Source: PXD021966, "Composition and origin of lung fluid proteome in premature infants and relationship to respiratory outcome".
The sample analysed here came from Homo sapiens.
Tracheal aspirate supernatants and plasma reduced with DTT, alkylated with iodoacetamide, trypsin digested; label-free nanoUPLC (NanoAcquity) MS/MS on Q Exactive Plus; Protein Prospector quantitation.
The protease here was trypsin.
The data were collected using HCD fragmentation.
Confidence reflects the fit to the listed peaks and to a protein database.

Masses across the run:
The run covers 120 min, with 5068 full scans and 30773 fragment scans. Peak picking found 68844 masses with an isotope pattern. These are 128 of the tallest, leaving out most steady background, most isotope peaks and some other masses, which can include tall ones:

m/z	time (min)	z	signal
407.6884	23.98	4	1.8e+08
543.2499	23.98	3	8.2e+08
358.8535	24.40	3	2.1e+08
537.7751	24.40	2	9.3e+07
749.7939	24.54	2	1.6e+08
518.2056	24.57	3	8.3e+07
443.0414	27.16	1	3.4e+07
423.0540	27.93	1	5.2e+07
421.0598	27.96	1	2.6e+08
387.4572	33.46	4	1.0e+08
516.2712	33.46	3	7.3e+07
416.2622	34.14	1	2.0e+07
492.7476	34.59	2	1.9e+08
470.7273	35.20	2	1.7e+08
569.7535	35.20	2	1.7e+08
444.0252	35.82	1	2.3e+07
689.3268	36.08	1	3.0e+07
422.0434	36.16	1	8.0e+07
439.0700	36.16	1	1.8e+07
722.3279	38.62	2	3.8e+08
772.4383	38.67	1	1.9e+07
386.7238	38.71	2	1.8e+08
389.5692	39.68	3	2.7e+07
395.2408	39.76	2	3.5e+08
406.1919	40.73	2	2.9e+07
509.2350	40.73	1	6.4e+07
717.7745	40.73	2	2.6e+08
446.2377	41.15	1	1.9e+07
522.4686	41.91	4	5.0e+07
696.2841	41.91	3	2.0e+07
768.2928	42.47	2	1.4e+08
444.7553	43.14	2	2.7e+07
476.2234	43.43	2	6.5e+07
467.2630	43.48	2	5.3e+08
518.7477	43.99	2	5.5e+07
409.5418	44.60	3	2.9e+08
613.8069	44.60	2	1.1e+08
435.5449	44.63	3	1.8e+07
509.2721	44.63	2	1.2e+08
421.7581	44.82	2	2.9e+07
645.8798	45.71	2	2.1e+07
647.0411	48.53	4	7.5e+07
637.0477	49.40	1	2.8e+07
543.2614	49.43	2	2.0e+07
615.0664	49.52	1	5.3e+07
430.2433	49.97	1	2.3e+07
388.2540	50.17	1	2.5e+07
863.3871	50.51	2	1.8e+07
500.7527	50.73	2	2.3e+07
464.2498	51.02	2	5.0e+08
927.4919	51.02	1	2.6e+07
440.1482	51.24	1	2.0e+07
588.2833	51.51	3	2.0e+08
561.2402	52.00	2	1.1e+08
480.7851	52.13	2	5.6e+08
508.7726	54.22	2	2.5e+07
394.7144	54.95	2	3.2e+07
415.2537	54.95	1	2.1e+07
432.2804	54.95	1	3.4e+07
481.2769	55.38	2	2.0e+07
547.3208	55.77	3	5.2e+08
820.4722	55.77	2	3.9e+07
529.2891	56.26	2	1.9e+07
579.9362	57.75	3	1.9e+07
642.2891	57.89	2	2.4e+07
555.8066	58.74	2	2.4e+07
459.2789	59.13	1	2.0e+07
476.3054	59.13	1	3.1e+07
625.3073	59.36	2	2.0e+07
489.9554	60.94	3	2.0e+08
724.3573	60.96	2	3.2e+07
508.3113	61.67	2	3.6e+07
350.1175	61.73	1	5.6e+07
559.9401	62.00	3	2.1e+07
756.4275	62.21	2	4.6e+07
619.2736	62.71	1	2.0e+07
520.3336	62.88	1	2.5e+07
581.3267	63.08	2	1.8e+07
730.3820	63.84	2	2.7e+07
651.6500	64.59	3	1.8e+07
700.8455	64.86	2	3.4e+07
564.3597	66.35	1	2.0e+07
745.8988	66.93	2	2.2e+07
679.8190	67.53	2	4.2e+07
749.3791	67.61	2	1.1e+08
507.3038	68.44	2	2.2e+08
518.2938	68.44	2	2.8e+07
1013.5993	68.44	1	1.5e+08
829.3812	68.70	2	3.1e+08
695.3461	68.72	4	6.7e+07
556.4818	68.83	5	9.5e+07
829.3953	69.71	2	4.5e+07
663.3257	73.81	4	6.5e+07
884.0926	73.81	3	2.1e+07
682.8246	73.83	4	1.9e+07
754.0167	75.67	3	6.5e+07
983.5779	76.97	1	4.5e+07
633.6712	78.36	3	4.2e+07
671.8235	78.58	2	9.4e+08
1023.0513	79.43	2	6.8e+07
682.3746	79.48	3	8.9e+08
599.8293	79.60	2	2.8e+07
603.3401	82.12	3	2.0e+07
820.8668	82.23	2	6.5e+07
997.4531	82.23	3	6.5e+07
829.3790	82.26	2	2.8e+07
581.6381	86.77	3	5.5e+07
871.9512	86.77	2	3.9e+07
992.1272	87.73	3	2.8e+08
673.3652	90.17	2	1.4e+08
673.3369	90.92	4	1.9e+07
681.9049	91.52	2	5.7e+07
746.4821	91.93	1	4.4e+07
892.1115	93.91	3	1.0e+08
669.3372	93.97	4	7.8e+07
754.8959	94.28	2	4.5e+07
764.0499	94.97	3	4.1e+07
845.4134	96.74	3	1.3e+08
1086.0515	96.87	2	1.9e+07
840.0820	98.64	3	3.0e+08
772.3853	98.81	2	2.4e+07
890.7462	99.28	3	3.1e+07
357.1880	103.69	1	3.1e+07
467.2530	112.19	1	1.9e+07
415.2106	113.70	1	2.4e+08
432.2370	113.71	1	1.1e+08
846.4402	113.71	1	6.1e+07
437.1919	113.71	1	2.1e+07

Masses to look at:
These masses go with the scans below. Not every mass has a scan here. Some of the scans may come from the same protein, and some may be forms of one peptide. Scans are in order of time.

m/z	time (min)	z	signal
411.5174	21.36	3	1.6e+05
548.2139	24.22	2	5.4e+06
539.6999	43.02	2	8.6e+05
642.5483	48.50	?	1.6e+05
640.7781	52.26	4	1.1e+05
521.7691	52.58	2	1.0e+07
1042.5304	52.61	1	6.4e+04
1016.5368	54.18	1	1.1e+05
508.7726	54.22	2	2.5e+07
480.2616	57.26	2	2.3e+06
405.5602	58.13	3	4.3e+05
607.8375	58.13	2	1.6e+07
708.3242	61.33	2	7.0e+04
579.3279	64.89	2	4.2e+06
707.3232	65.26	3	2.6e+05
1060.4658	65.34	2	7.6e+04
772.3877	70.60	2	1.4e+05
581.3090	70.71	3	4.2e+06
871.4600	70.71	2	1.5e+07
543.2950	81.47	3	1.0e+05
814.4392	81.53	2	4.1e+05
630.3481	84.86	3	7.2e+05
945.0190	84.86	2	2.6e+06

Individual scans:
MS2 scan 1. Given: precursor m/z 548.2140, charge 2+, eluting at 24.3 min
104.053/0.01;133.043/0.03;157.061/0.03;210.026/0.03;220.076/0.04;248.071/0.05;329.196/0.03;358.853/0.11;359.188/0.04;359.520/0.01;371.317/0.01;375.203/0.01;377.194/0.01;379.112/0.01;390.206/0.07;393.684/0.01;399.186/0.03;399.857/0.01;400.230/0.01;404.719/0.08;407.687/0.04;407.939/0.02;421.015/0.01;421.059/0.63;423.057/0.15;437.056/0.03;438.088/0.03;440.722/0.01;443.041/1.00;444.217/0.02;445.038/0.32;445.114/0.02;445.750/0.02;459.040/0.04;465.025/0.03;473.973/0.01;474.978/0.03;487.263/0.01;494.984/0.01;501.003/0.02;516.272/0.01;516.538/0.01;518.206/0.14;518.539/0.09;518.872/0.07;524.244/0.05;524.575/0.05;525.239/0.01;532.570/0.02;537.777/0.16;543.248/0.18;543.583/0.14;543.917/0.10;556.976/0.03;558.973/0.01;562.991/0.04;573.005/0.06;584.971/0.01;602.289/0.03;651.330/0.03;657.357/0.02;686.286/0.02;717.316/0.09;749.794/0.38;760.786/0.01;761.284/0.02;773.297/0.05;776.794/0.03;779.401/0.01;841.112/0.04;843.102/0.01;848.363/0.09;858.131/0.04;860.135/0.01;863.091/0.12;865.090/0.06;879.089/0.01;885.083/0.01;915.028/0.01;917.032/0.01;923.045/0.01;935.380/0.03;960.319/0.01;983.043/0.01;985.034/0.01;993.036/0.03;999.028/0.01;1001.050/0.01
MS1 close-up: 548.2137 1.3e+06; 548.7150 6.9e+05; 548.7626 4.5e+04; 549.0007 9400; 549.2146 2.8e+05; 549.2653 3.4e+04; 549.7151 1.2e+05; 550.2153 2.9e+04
Peaks accounted for:
ion	m/z
y3	329.196
y4	400.230
y5	487.263
y6	602.289
y7	717.316
y8	848.363
y9	935.380
b2	248.071
b3	379.112
a1	133.043
a2	220.076
immonium M	104.053
Candidates, best first:
1. C(+57.02)SMDDSAGPR, 90%
From: Pulmonary surfactant-associated protein B (SFTPB, P07988)

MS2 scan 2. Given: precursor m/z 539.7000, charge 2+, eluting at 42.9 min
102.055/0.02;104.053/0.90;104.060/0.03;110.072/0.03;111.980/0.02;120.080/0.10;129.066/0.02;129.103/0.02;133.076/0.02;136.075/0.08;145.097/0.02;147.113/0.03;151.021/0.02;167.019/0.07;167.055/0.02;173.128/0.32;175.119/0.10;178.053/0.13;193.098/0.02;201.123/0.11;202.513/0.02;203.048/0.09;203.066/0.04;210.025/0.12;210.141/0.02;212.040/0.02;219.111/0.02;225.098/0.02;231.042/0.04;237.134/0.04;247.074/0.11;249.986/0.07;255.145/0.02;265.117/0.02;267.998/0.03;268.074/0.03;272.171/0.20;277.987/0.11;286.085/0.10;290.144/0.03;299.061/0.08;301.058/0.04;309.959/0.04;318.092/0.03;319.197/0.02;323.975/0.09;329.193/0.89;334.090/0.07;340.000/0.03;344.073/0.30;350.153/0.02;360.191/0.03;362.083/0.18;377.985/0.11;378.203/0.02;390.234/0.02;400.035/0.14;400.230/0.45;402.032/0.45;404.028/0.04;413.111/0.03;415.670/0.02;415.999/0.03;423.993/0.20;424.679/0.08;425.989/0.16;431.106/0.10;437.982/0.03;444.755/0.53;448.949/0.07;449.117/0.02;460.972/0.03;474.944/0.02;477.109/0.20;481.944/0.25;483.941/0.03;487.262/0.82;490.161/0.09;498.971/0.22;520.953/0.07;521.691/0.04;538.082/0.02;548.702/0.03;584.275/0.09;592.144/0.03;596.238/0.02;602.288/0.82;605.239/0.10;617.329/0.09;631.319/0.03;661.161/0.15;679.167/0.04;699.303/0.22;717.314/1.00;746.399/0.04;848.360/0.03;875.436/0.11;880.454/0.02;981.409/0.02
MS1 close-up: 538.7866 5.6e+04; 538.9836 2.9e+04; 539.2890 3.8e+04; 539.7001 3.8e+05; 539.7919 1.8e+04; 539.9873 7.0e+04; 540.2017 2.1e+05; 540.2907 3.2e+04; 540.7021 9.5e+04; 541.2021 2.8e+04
Against scan 1, the neutral mass is about 17.03 Da lighter. Shared peaks include that scan's y3, y4, y5, y6, y7 and y8. Moved by the same mass: that scan's b2 to 231.042, b3 to 362.083.
Peaks accounted for:
ion	m/z
y1	175.119
y2	272.171
y3	329.193
y4	400.230
y5	487.262
y6	602.288
y7	717.314
y8	848.360
y8++	424.679
b2	231.042
b3	362.083
b4	477.109
b6	679.167
y2-NH3	255.145
y6-H2O	584.275
y7-H2O	699.303
y7-H2O++	350.153
b3-H2O	344.073
b6-H2O	661.161
a2	203.048
a3	334.090
a4	449.117
internal-AG	129.066
internal-DS	203.066
internal-MD	247.074
internal-DDS	318.092
immonium M	104.053
Candidates, best first:
1. C(+39.99)SMDDSAGPR, 75%
2. other, 25%
From: Pulmonary surfactant-associated protein B (SFTPB, P07988), if the peptide is right

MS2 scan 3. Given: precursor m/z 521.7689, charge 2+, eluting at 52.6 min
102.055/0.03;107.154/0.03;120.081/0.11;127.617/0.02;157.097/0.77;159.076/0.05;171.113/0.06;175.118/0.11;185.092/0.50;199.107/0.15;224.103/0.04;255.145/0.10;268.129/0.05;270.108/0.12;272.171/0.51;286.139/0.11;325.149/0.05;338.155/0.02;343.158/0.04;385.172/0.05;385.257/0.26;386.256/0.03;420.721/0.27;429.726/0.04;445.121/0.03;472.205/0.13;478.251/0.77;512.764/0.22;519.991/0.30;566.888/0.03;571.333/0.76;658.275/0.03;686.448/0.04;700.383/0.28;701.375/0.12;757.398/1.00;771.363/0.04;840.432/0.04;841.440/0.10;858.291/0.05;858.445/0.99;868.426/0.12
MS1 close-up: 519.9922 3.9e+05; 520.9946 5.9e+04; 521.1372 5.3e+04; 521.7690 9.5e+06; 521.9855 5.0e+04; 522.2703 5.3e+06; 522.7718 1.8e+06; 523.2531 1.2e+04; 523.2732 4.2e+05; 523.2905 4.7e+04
Peaks accounted for:
ion	m/z
y1	175.118
y2	272.171
y3	385.257
y4	571.333
y5	700.383
y6	757.398
y7	858.445
y7++	429.726
y8++	478.251
b2	185.092
b3	286.139
b4	343.158
b5	472.205
b6	658.275
b7	771.363
b8	868.426
y2-NH3	255.145
y7-H2O	840.432
y7-H2O++	420.721
b3-H2O	268.129
b4-H2O	325.149
a2	157.097
parent-H2O++	512.764
internal-TG	159.076
internal-PT-CO	171.113
internal-PT	199.107
internal-PTGE	385.172
immonium E	102.055
Candidates, best first:
1. SPTGEWLPR, 99%
From: Pulmonary surfactant-associated protein B (SFTPB, P07988)

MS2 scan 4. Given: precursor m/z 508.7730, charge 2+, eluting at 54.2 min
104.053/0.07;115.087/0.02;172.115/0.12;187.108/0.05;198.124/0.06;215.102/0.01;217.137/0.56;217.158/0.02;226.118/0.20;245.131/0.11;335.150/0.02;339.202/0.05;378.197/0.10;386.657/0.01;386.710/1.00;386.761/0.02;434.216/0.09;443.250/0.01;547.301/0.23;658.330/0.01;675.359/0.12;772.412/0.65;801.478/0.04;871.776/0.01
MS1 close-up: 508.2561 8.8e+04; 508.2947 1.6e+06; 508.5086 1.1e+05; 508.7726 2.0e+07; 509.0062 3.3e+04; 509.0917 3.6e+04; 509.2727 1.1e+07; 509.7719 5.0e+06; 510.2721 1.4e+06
Peaks accounted for:
ion	m/z
y2	335.150
y3	434.216
y4	547.301
y5	675.359
y6	772.412
y6++	386.710
y7++	443.250
b2	245.131
y5-NH3	658.330
y6-NH3++	378.197
a2	217.137
internal-PQ-CO	198.124
internal-PQ	226.118
internal-LPQ	339.202
immonium M	104.053
Candidates, best first:
1. MLPQLVC(+57.02)R, 99%
From: Pulmonary surfactant-associated protein B (SFTPB, P07988)

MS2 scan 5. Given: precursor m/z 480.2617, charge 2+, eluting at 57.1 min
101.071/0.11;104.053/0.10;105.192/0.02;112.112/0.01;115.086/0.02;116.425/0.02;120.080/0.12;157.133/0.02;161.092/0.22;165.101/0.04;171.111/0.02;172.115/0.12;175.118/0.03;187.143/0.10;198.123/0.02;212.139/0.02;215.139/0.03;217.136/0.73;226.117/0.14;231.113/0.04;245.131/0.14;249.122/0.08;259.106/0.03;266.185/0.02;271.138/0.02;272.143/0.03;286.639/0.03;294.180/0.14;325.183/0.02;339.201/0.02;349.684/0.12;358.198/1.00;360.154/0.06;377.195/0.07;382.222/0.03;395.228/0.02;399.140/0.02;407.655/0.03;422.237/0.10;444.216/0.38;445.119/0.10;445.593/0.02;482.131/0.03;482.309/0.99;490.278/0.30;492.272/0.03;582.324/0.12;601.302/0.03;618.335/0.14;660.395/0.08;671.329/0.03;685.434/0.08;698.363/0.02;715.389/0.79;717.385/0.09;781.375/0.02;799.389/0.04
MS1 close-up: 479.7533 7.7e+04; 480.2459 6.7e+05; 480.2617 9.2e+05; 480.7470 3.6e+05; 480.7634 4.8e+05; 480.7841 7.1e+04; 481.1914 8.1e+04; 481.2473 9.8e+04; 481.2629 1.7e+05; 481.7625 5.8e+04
Compared with scan 4, this peptide measures about 57.02 Da lighter. Shared peaks include scan 4's b2. Shifted by that mass, divided by the ion's charge: scan 4's y3 to 377.195, y4 to 490.278, y5 to 618.335, y6 to 715.389, y6++ to 358.198.
Peaks accounted for:
ion	m/z
y1	175.118
y3	377.195
y4	490.278
y5	618.335
y6	715.389
y6++	358.198
b2	245.131
y6-NH3	698.363
y6-NH3++	349.684
a2	217.136
internal-PQ-CO	198.123
internal-PQ	226.117
internal-LPQ	339.201
immonium Q	101.071
immonium M	104.053
Candidates, best first:
1. MLPQLVCR, 99%
From: Pulmonary surfactant-associated protein B (SFTPB, P07988)

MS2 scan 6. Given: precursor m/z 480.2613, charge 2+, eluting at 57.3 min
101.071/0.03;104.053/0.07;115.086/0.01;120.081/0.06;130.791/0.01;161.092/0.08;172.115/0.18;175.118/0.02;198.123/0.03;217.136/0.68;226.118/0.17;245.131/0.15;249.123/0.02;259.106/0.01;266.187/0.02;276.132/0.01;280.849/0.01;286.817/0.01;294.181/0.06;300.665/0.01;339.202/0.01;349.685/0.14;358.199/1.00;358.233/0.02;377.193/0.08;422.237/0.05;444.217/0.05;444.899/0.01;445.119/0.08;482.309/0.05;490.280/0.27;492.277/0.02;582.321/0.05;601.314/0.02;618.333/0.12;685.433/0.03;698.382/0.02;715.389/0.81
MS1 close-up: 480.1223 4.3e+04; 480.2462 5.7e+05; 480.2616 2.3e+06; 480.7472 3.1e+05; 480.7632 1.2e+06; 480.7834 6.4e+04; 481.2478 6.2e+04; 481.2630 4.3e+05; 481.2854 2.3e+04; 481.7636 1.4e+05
Same precursor as scan 5 and at about the same time. Recurring here: that scan's b2, y1, y3, y4, y5, y6 and y6++.
Peaks accounted for:
ion	m/z
y1	175.118
y3	377.193
y4	490.280
y5	618.333
y6	715.389
y6++	358.199
b2	245.131
y5-NH3	601.314
y6-NH3++	349.685
a2	217.136
internal-PQ-CO	198.123
internal-PQ	226.118
internal-LPQ	339.202
immonium Q	101.071
immonium M	104.053
Candidates, best first:
1. MLPQLVCR, 99%
From: Pulmonary surfactant-associated protein B (SFTPB, P07988)

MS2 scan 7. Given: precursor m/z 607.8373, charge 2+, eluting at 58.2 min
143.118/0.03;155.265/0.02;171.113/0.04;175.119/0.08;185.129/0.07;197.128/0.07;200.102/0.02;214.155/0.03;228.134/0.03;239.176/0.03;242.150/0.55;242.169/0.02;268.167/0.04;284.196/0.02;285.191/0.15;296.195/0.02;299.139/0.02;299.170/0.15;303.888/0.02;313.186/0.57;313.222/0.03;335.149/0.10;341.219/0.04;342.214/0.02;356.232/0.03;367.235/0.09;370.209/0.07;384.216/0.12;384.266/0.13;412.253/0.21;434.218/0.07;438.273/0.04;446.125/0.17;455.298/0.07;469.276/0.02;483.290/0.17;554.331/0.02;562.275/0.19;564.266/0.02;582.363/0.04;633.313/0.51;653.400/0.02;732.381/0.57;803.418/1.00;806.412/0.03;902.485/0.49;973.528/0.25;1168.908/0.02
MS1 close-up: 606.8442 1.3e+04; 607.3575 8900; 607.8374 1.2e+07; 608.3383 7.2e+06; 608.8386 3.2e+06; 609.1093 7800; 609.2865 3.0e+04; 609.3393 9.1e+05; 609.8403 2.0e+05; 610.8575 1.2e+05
Peaks accounted for:
ion	m/z
y1	175.119
y2	335.149
y3	434.218
y4	562.275
y5	633.313
y6	732.381
y7	803.418
y8	902.485
y9	973.528
b3	242.150
b4	313.186
b5	412.253
b6	483.290
b7	582.363
b8	653.400
a3	214.155
a4	285.191
a6	455.298
internal-AV-CO	143.118
internal-AV	171.113
internal-AL	185.129
internal-AQ	200.102
internal-QV	228.134
internal-LAV	284.196
internal-VAQ	299.170
internal-AVAV	341.219
internal-AVAQ	370.209
Candidates, best first:
1. GALAVAVAQVC(+57.02)R, 99%
From: Pulmonary surfactant-associated protein B (SFTPB, P07988)

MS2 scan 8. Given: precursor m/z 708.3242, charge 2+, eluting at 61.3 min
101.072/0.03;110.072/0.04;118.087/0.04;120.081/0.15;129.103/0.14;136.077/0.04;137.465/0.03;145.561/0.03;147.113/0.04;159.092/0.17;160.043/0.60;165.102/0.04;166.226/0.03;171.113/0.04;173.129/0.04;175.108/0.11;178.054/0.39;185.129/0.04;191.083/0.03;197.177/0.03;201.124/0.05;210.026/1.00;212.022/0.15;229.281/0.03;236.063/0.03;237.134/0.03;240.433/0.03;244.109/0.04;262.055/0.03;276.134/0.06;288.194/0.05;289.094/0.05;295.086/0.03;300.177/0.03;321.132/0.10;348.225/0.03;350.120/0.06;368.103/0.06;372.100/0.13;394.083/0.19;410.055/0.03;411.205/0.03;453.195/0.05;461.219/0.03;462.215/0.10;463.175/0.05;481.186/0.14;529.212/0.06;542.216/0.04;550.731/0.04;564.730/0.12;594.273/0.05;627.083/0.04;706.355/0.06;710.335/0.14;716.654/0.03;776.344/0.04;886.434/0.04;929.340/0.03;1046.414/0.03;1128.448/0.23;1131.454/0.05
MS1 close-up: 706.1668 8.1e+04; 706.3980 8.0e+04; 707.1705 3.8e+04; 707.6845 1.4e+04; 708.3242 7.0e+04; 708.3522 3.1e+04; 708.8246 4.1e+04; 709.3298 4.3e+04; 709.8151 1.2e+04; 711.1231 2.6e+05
Peaks accounted for:
ion	m/z
y1	118.087
y2	175.108
y3	288.194
b2	244.109
b9++	529.212
b10	1128.448
b10++	564.730
immonium Q	101.072
immonium H	110.072
immonium W	159.092
Candidates, best first:
1. GWDAHTTC(+57.02)QALGV, 70%
2. other, 30%
From: Pulmonary surfactant-associated protein B (SFTPB, P07988), if the peptide is right

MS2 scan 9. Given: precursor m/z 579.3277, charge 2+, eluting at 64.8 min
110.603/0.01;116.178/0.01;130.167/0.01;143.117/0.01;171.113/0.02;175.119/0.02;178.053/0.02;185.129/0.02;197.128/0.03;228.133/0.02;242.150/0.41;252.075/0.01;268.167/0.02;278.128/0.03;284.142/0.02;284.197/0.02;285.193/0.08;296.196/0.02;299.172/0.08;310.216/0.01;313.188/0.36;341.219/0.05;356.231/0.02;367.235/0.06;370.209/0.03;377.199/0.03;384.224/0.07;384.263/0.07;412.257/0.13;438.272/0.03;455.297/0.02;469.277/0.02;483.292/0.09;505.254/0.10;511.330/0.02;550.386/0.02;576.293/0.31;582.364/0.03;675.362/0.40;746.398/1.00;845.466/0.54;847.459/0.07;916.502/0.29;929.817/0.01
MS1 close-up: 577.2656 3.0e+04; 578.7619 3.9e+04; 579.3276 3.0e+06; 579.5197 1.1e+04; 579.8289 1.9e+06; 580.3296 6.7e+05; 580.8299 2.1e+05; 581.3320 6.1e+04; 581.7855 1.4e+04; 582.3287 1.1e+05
Compared with scan 7, this peptide measures about 57.02 Da lighter. Shared peaks include that scan's b3, b4, b5, b6, b7 and y1. Moved by the same mass: scan 7's y2 to 278.128, y3 to 377.199, y4 to 505.254, y5 to 576.293, y6 to 675.362.
Peaks accounted for:
ion	m/z
y1	175.119
y2	278.128
y3	377.199
y4	505.254
y5	576.293
y6	675.362
y7	746.398
y8	845.466
y9	916.502
b3	242.150
b4	313.188
b5	412.257
b6	483.292
b7	582.364
a4	285.193
a5	384.263
a6	455.297
internal-AV-CO	143.117
internal-AV	171.113
internal-AL	185.129
internal-QV	228.133
internal-LAV	284.197
internal-VAQ	299.172
internal-AVAV	341.219
internal-AVAQ	370.209
Candidates, best first:
1. GALAVAVAQVCR, 99%
From: Pulmonary surfactant-associated protein B (SFTPB, P07988)

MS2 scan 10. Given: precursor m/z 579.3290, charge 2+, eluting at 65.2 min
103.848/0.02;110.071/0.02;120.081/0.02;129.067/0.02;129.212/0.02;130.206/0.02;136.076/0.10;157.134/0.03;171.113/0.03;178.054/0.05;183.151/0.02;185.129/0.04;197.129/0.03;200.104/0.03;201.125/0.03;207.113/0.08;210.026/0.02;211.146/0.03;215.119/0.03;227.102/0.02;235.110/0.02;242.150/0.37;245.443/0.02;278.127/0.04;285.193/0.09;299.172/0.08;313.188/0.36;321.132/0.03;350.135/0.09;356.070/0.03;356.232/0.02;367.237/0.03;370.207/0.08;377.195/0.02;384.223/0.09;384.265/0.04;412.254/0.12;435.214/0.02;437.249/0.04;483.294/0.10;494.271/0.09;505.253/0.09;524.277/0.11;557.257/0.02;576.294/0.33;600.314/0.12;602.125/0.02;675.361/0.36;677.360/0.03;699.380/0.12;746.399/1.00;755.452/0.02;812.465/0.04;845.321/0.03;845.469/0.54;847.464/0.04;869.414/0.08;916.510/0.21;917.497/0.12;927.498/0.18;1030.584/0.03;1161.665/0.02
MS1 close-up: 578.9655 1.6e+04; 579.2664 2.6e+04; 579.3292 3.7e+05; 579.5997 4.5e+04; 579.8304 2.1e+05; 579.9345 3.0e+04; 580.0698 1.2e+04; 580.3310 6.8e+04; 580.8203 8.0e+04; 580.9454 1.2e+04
Same precursor as scan 9 and at about the same time. Recurring here: that scan's y2, y3, y4, y5, y6, y7, y8 and y9.
Peaks accounted for:
ion	m/z
y2	278.127
y3	377.195
y4	505.253
y5	576.294
y6	675.361
y7	746.399
y8	845.469
y9	916.510
b2	129.067
b3	242.150
b4	313.188
b5	412.254
b6	483.294
a4	285.193
internal-AL-CO	157.134
internal-AV	171.113
internal-AL	185.129
internal-AQ	200.104
internal-VAQ	299.172
internal-AVAQ	370.207
Candidates, best first:
1. GALAVAVAQVCR, 99%
From: Pulmonary surfactant-associated protein B (SFTPB, P07988)

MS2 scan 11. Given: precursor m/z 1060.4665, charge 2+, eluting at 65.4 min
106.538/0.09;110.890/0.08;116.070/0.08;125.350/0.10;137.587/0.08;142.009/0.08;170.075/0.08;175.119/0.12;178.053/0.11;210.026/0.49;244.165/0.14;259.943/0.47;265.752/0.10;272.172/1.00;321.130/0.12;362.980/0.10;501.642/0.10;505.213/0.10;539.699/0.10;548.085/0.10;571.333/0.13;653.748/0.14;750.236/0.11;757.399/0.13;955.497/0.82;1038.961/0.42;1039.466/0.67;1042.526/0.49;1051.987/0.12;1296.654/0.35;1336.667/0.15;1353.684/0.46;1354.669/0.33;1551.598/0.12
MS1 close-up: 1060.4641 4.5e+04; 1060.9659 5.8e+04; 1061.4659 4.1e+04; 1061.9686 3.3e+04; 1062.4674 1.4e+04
Peaks accounted for:
ion	m/z
y1	175.119
y2	272.172
y4	571.333
y6	757.399
y8	955.497
y9	1042.526
y11	1296.654
y12	1353.684
b10++	539.699
y12-NH3	1336.667
Candidates, best first:
1. C(+57.02)SMDDSAGPR(+0.98)SPTGEWLPR, 40%
2. other, 60%
From: Pulmonary surfactant-associated protein B (SFTPB, P07988), if the peptide is right

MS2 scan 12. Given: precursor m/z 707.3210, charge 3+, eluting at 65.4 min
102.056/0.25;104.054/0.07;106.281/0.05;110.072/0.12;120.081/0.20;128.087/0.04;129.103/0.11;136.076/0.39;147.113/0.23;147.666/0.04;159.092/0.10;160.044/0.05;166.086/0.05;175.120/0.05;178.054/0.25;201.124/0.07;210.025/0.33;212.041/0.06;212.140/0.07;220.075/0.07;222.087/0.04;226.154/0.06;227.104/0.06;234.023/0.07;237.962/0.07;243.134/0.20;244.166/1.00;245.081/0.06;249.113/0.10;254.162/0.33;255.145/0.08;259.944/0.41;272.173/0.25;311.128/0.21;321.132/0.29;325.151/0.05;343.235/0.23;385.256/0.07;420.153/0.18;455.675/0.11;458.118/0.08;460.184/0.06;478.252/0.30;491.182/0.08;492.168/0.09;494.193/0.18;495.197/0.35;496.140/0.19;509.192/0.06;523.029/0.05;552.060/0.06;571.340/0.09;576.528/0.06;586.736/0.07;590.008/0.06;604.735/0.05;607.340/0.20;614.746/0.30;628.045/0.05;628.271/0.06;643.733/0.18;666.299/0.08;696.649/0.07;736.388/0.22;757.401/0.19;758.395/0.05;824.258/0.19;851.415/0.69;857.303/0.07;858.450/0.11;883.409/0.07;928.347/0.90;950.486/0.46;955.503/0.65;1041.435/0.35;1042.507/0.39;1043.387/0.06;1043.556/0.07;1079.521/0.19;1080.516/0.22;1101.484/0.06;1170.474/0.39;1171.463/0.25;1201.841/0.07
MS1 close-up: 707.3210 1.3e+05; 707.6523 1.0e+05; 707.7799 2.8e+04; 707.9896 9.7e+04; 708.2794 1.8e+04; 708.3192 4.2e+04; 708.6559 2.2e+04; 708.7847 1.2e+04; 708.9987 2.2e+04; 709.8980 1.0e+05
Peaks accounted for:
ion	m/z
y1	175.120
y2	272.173
y3	385.256
y4	571.340
y6	757.401
y7	858.450
y8	955.503
y8++	478.252
b8	824.258
y2-H2O	254.162
y2-NH3	255.145
a2	220.075
immonium E	102.056
immonium M	104.054
immonium W	159.092
Candidates, best first:
1. C(+57.02)SMDDSAGPRSPTGEWLPR isolated at M+1, 90%
From: Pulmonary surfactant-associated protein B (SFTPB, P07988)

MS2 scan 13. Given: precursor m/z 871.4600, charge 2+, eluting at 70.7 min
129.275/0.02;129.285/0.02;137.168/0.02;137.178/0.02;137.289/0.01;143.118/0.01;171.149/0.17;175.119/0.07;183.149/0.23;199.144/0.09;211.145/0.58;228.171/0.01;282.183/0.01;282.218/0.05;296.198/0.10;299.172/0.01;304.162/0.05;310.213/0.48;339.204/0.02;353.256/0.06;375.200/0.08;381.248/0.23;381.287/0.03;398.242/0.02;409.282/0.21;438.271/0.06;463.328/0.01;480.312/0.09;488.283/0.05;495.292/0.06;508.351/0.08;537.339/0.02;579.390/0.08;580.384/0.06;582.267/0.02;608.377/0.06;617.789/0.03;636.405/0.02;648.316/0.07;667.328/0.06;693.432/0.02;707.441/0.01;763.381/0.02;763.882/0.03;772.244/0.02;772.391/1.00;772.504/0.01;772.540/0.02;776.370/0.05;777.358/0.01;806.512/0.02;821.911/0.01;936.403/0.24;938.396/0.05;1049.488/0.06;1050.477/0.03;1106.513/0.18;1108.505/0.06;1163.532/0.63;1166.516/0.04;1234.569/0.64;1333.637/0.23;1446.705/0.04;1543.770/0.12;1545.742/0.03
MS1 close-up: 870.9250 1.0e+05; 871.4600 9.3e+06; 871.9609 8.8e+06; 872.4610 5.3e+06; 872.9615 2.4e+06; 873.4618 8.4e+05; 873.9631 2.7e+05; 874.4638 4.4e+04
Peaks accounted for:
ion	m/z
y1	175.119
y2	304.162
y3	375.200
y4	488.283
y5	648.316
y6	776.370
y7	936.403
y8	1049.488
y9	1106.513
y10	1163.532
y10++	582.267
y11	1234.569
y11++	617.789
y12	1333.637
y12++	667.328
y13	1446.705
y14	1543.770
y14++	772.391
b2	199.144
b3	296.198
b4	409.282
b5	508.351
b6	579.390
b7	636.405
b8	693.432
b9	806.512
y14-H2O++	763.381
y14-NH3++	763.882
a2	171.149
a4	381.287
internal-PL-CO	183.149
internal-PL	211.145
internal-AGGI	299.172
internal-VPL	310.213
internal-PLVA	381.248
internal-PLVAG	438.271
internal-PLVAGG	495.292
Candidates, best first:
1. VVPLVAGGIC(+57.02)QC(+57.02)LAER, 99%
From: Pulmonary surfactant-associated protein B (SFTPB, P07988)

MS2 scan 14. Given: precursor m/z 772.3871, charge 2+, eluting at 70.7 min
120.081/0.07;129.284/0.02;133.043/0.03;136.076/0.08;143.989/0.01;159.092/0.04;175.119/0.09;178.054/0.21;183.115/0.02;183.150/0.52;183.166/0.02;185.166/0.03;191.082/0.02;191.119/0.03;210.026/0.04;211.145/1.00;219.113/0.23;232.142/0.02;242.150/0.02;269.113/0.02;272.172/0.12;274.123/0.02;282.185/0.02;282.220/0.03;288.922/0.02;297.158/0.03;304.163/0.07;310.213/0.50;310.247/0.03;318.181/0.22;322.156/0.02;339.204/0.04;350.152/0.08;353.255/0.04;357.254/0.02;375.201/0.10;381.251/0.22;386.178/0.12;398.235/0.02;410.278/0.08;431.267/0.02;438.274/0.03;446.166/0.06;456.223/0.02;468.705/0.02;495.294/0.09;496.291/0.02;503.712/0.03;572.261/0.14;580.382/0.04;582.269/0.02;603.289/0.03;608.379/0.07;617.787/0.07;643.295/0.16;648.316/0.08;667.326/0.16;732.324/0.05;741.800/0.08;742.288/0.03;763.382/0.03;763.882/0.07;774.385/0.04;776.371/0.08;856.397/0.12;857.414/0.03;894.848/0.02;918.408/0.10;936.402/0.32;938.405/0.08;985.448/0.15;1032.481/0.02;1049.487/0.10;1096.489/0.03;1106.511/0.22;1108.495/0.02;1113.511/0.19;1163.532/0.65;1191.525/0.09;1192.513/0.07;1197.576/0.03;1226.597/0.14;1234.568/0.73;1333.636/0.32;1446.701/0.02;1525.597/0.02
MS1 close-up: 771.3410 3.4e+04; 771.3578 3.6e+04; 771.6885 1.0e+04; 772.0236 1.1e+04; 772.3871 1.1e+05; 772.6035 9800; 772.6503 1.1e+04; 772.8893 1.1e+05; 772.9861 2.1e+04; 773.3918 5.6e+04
Relative to scan 13, the neutral mass is about 198.15 Da lighter. Recurring here: scan 13's y8, y9, y10, y10++, y11, y11++, y12 and y12++. Moved by the same mass: that scan's b5 to 310.213 (b3 here), b6 to 381.251 (b4 here), b8 to 495.294 (b6 here), b9 to 608.379 (b7 here).
Peaks accounted for:
ion	m/z
y1	175.119
y2	304.163
y3	375.201
y5	648.316
y6	776.371
y7	936.402
y7++	468.705
y8	1049.487
y9	1106.511
y10	1163.532
y10++	582.269
y11	1234.568
y11++	617.787
y12	1333.636
y12++	667.326
b2	211.145
b3	310.213
b4	381.251
b5	438.274
b6	495.294
b7	608.379
a2	183.150
a3	282.220
a4	353.255
a5	410.278
a7	580.382
parent-H2O++	763.382
parent-NH3++	763.882
internal-IC(+57.02)	274.123
immonium C(cam)	133.043
Candidates, best first:
1. PLVAGGIC(+57.02)QC(+57.02)LAER, 99%
From: Pulmonary surfactant-associated protein B (SFTPB, P07988)

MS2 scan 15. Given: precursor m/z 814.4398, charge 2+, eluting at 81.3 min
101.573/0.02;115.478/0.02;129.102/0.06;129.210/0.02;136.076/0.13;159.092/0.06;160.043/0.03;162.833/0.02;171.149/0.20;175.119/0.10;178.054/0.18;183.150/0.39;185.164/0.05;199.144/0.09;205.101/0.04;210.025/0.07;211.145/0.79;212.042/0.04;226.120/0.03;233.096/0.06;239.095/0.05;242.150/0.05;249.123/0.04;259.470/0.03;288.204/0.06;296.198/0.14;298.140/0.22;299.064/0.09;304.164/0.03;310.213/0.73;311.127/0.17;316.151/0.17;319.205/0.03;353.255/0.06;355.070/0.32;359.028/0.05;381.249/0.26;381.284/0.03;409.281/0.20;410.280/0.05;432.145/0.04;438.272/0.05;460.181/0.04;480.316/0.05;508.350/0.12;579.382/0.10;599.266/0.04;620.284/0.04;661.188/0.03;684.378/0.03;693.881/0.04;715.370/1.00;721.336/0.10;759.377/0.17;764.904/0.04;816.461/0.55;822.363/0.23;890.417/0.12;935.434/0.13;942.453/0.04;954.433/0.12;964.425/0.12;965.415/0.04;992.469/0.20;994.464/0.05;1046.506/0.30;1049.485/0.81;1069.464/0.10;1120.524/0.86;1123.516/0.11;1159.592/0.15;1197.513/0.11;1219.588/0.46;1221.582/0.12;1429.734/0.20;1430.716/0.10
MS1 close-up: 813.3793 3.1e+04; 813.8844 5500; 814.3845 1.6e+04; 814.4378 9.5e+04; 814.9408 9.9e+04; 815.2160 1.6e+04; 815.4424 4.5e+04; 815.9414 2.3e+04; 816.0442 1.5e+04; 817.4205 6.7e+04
Relative to scan 13, this peptide measures about 114.04 Da lighter. Shared peaks include that scan's b2, b3, b4, b5, b6, y1 and y2. Shifted by that mass: scan 13's y7 to 822.363, y9 to 992.469, y10 to 1049.485, y11 to 1120.524, y12 to 1219.588.
Peaks accounted for:
ion	m/z
y1	175.119
y2	304.164
y7	822.363
y9	992.469
y10	1049.485
y11	1120.524
y12	1219.588
y14	1429.734
y14++	715.370
y15++	764.904
b2	199.144
b3	296.198
b4	409.281
b5	508.350
b6	579.382
a2	171.149
a4	381.284
internal-PL-CO	183.150
internal-PL	211.145
internal-VPL	310.213
internal-PLVA	381.249
internal-PLVAG	438.272
Candidates, best first:
1. VVPLVAGGICQCLAER, 99%
From: Pulmonary surfactant-associated protein B (SFTPB, P07988)

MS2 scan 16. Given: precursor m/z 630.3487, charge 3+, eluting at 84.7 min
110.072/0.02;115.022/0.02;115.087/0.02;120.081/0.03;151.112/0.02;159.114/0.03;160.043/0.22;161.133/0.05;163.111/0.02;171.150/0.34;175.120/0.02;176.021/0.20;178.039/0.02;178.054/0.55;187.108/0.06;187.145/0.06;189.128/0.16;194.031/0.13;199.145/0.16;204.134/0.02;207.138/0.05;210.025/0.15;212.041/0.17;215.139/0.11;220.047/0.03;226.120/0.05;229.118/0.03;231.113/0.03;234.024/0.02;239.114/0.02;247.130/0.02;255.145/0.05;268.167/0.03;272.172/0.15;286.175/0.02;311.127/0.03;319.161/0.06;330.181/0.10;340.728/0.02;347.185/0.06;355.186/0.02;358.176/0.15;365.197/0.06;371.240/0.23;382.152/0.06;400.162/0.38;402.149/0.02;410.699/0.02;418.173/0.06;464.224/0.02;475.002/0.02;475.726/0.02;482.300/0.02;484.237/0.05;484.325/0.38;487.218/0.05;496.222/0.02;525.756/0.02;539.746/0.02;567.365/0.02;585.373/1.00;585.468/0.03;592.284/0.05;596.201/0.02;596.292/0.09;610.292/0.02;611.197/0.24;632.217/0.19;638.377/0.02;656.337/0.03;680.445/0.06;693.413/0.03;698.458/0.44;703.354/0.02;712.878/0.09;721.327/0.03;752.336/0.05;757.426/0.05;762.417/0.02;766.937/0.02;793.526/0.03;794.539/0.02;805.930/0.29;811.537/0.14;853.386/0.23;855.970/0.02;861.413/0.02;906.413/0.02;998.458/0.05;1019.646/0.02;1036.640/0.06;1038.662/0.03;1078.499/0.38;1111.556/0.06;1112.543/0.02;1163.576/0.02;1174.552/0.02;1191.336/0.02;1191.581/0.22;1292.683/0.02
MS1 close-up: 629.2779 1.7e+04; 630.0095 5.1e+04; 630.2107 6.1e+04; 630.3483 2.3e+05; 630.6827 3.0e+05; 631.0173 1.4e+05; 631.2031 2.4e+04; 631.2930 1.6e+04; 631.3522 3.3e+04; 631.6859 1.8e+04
Peaks accounted for:
ion	m/z
y1	175.120
y2	272.172
y3	371.240
y4	484.325
y5	585.373
y6	698.458
y7	811.537
y9	1036.640
b3	358.176
b4	487.218
b6	752.336
b7	853.386
b8++	475.726
b9	1078.499
b9++	539.746
b10	1191.581
b10++	596.292
b12++	703.354
y2-NH3	255.145
y5-H2O	567.365
y6-H2O	680.445
y6-H2O++	340.728
y7-H2O	793.526
y13-H2O++	757.426
b10-NH3	1174.552
a2	231.113
a3	330.181
internal-LT-CO	187.145
internal-LT	215.139
internal-PQ	226.120
internal-VE	229.118
internal-HT	239.114
internal-QHTP	464.224
immonium H	110.072
immonium F	120.081
Candidates, best first:
1. (-17.03)-QFVEQHTPQLLTLVPR, 99%
From: Pulmonary surfactant-associated protein B (SFTPB, P07988)

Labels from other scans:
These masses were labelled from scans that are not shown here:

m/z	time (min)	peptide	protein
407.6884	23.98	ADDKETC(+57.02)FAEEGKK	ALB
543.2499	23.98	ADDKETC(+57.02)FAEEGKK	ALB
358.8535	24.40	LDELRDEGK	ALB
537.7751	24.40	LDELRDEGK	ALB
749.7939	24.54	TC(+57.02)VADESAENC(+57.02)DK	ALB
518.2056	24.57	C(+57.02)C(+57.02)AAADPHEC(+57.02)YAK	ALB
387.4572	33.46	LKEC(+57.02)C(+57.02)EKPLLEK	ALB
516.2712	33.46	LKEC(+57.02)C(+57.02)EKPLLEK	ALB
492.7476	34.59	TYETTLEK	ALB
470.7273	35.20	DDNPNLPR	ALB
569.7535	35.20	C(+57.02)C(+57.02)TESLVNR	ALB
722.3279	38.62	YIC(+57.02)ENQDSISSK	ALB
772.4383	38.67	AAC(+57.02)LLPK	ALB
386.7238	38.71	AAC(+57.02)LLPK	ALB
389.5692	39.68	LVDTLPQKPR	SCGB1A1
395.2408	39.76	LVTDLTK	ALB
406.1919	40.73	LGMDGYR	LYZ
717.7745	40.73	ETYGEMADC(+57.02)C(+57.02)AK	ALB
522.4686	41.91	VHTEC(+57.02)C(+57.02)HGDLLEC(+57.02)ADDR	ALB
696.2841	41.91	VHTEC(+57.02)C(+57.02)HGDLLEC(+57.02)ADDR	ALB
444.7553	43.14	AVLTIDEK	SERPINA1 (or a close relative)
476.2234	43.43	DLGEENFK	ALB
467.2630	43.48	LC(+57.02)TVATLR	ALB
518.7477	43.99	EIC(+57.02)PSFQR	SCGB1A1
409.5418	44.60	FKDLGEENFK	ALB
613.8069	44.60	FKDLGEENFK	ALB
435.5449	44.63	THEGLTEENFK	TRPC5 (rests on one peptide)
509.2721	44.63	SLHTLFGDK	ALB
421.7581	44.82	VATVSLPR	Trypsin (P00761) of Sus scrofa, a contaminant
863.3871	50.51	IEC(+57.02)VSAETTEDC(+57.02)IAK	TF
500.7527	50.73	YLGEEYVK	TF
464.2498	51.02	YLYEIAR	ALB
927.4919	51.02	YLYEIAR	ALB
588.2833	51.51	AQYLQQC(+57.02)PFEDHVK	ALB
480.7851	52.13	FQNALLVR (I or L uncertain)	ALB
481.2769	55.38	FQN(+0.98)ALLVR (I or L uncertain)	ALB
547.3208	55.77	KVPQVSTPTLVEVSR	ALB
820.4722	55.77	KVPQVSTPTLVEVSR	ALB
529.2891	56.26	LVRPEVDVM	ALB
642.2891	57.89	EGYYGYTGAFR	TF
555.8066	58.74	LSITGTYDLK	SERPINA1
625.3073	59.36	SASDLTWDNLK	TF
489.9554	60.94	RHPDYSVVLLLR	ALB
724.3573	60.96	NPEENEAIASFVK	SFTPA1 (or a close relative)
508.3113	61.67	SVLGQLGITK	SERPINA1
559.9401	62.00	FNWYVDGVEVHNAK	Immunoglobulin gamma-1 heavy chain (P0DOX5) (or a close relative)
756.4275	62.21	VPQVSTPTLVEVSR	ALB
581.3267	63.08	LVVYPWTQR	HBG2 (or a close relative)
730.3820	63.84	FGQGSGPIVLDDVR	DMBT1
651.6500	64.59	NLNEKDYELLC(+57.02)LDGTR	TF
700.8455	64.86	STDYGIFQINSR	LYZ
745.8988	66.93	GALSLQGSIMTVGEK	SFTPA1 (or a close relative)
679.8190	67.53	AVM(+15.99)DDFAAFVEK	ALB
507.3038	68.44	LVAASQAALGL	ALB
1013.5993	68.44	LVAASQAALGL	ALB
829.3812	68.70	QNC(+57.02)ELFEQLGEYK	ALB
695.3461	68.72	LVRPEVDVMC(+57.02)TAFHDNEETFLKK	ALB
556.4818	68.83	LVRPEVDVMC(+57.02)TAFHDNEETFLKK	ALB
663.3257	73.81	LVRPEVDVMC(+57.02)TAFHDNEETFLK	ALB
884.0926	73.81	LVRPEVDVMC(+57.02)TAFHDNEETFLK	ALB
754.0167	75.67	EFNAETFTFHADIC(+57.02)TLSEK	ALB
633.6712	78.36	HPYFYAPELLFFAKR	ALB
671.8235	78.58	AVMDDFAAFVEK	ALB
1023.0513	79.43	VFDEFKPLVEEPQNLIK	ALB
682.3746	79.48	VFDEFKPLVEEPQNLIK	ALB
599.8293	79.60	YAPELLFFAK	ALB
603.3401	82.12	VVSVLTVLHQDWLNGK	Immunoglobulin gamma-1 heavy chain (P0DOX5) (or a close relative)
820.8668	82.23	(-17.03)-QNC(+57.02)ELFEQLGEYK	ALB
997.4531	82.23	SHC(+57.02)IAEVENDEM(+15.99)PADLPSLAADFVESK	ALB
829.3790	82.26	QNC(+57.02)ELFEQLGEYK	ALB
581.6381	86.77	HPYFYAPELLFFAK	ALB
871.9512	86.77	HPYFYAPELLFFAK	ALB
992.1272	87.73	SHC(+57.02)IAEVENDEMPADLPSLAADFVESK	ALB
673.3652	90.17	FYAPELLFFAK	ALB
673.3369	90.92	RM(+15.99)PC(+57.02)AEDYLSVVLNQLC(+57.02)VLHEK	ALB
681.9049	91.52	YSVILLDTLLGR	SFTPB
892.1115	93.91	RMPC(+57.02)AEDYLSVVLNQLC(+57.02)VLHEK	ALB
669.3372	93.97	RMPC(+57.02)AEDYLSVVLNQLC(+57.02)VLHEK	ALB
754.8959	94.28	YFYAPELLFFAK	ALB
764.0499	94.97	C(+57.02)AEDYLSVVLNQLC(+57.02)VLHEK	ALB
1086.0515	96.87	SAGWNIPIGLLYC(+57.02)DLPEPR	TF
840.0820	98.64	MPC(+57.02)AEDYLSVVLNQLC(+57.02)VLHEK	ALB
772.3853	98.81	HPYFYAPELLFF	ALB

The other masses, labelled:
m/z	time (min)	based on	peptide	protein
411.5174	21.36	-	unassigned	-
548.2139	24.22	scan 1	C(+57.02)SMDDSAGPR	SFTPB
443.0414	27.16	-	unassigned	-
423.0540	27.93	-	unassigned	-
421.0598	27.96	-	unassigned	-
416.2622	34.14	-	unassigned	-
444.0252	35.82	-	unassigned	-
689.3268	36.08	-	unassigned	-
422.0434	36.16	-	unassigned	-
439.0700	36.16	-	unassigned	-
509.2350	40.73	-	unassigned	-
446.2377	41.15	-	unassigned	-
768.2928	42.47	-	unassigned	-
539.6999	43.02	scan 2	C(+39.99)SMDDSAGPR (uncertain)	SFTPB, if the peptide is right
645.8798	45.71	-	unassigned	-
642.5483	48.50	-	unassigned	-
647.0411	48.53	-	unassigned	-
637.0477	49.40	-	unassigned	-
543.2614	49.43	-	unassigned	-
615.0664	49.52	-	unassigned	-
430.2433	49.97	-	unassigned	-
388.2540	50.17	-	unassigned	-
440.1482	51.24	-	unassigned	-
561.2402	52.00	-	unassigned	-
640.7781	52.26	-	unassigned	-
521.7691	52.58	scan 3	SPTGEWLPR	SFTPB
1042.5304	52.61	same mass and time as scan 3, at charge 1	SPTGEWLPR	SFTPB
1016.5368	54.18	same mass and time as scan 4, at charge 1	MLPQLVC(+57.02)R	SFTPB
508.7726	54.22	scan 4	MLPQLVC(+57.02)R	SFTPB
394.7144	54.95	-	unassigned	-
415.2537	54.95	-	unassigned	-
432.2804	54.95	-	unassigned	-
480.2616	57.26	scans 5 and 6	MLPQLVCR	SFTPB
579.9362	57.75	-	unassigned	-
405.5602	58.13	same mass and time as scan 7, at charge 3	GALAVAVAQVC(+57.02)R	SFTPB
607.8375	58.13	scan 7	GALAVAVAQVC(+57.02)R	SFTPB
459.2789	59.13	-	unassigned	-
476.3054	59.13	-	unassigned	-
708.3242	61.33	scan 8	GWDAHTTC(+57.02)QALGV (uncertain)	SFTPB, if the peptide is right
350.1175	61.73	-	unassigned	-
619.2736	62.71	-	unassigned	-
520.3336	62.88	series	likely a PEG-type polymer or detergent, in a series 44.026 Da apart in neutral mass	-
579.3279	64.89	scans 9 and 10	GALAVAVAQVCR	SFTPB
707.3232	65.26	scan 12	C(+57.02)SMDDSAGPRSPTGEWLPR isolated at M+1	SFTPB
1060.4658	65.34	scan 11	C(+57.02)SMDDSAGPR(+0.98)SPTGEWLPR (only a guess)	SFTPB, if the peptide is right
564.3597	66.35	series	likely a PEG-type polymer or detergent, in a series 44.026 Da apart in neutral mass	-
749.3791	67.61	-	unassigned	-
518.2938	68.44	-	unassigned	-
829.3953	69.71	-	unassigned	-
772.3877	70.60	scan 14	PLVAGGIC(+57.02)QC(+57.02)LAER	SFTPB
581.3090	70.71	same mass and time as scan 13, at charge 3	VVPLVAGGIC(+57.02)QC(+57.02)LAER	SFTPB
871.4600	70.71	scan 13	VVPLVAGGIC(+57.02)QC(+57.02)LAER	SFTPB
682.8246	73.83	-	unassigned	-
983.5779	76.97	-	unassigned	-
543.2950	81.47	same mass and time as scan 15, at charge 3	VVPLVAGGICQCLAER	SFTPB
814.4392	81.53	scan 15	VVPLVAGGICQCLAER	SFTPB
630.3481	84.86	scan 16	(-17.03)-QFVEQHTPQLLTLVPR	SFTPB
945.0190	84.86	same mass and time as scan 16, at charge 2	(-17.03)-QFVEQHTPQLLTLVPR	SFTPB
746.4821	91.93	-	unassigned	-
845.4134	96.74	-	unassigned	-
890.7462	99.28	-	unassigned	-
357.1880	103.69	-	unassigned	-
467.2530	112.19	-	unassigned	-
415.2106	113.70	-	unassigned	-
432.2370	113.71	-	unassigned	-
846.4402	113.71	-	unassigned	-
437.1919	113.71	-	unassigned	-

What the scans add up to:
- Scans 1, 3, 4, 5, 6, 7, 9, 10, 12, 13, 14, 15 and 16: 8 peptides of Pulmonary surfactant-associated protein B (SFTPB, P07988). These scans cover residues 225-252, 265-272, 277-295 and 337-352 of its 381 residues. Scans 2, 8 and 11 may belong here too.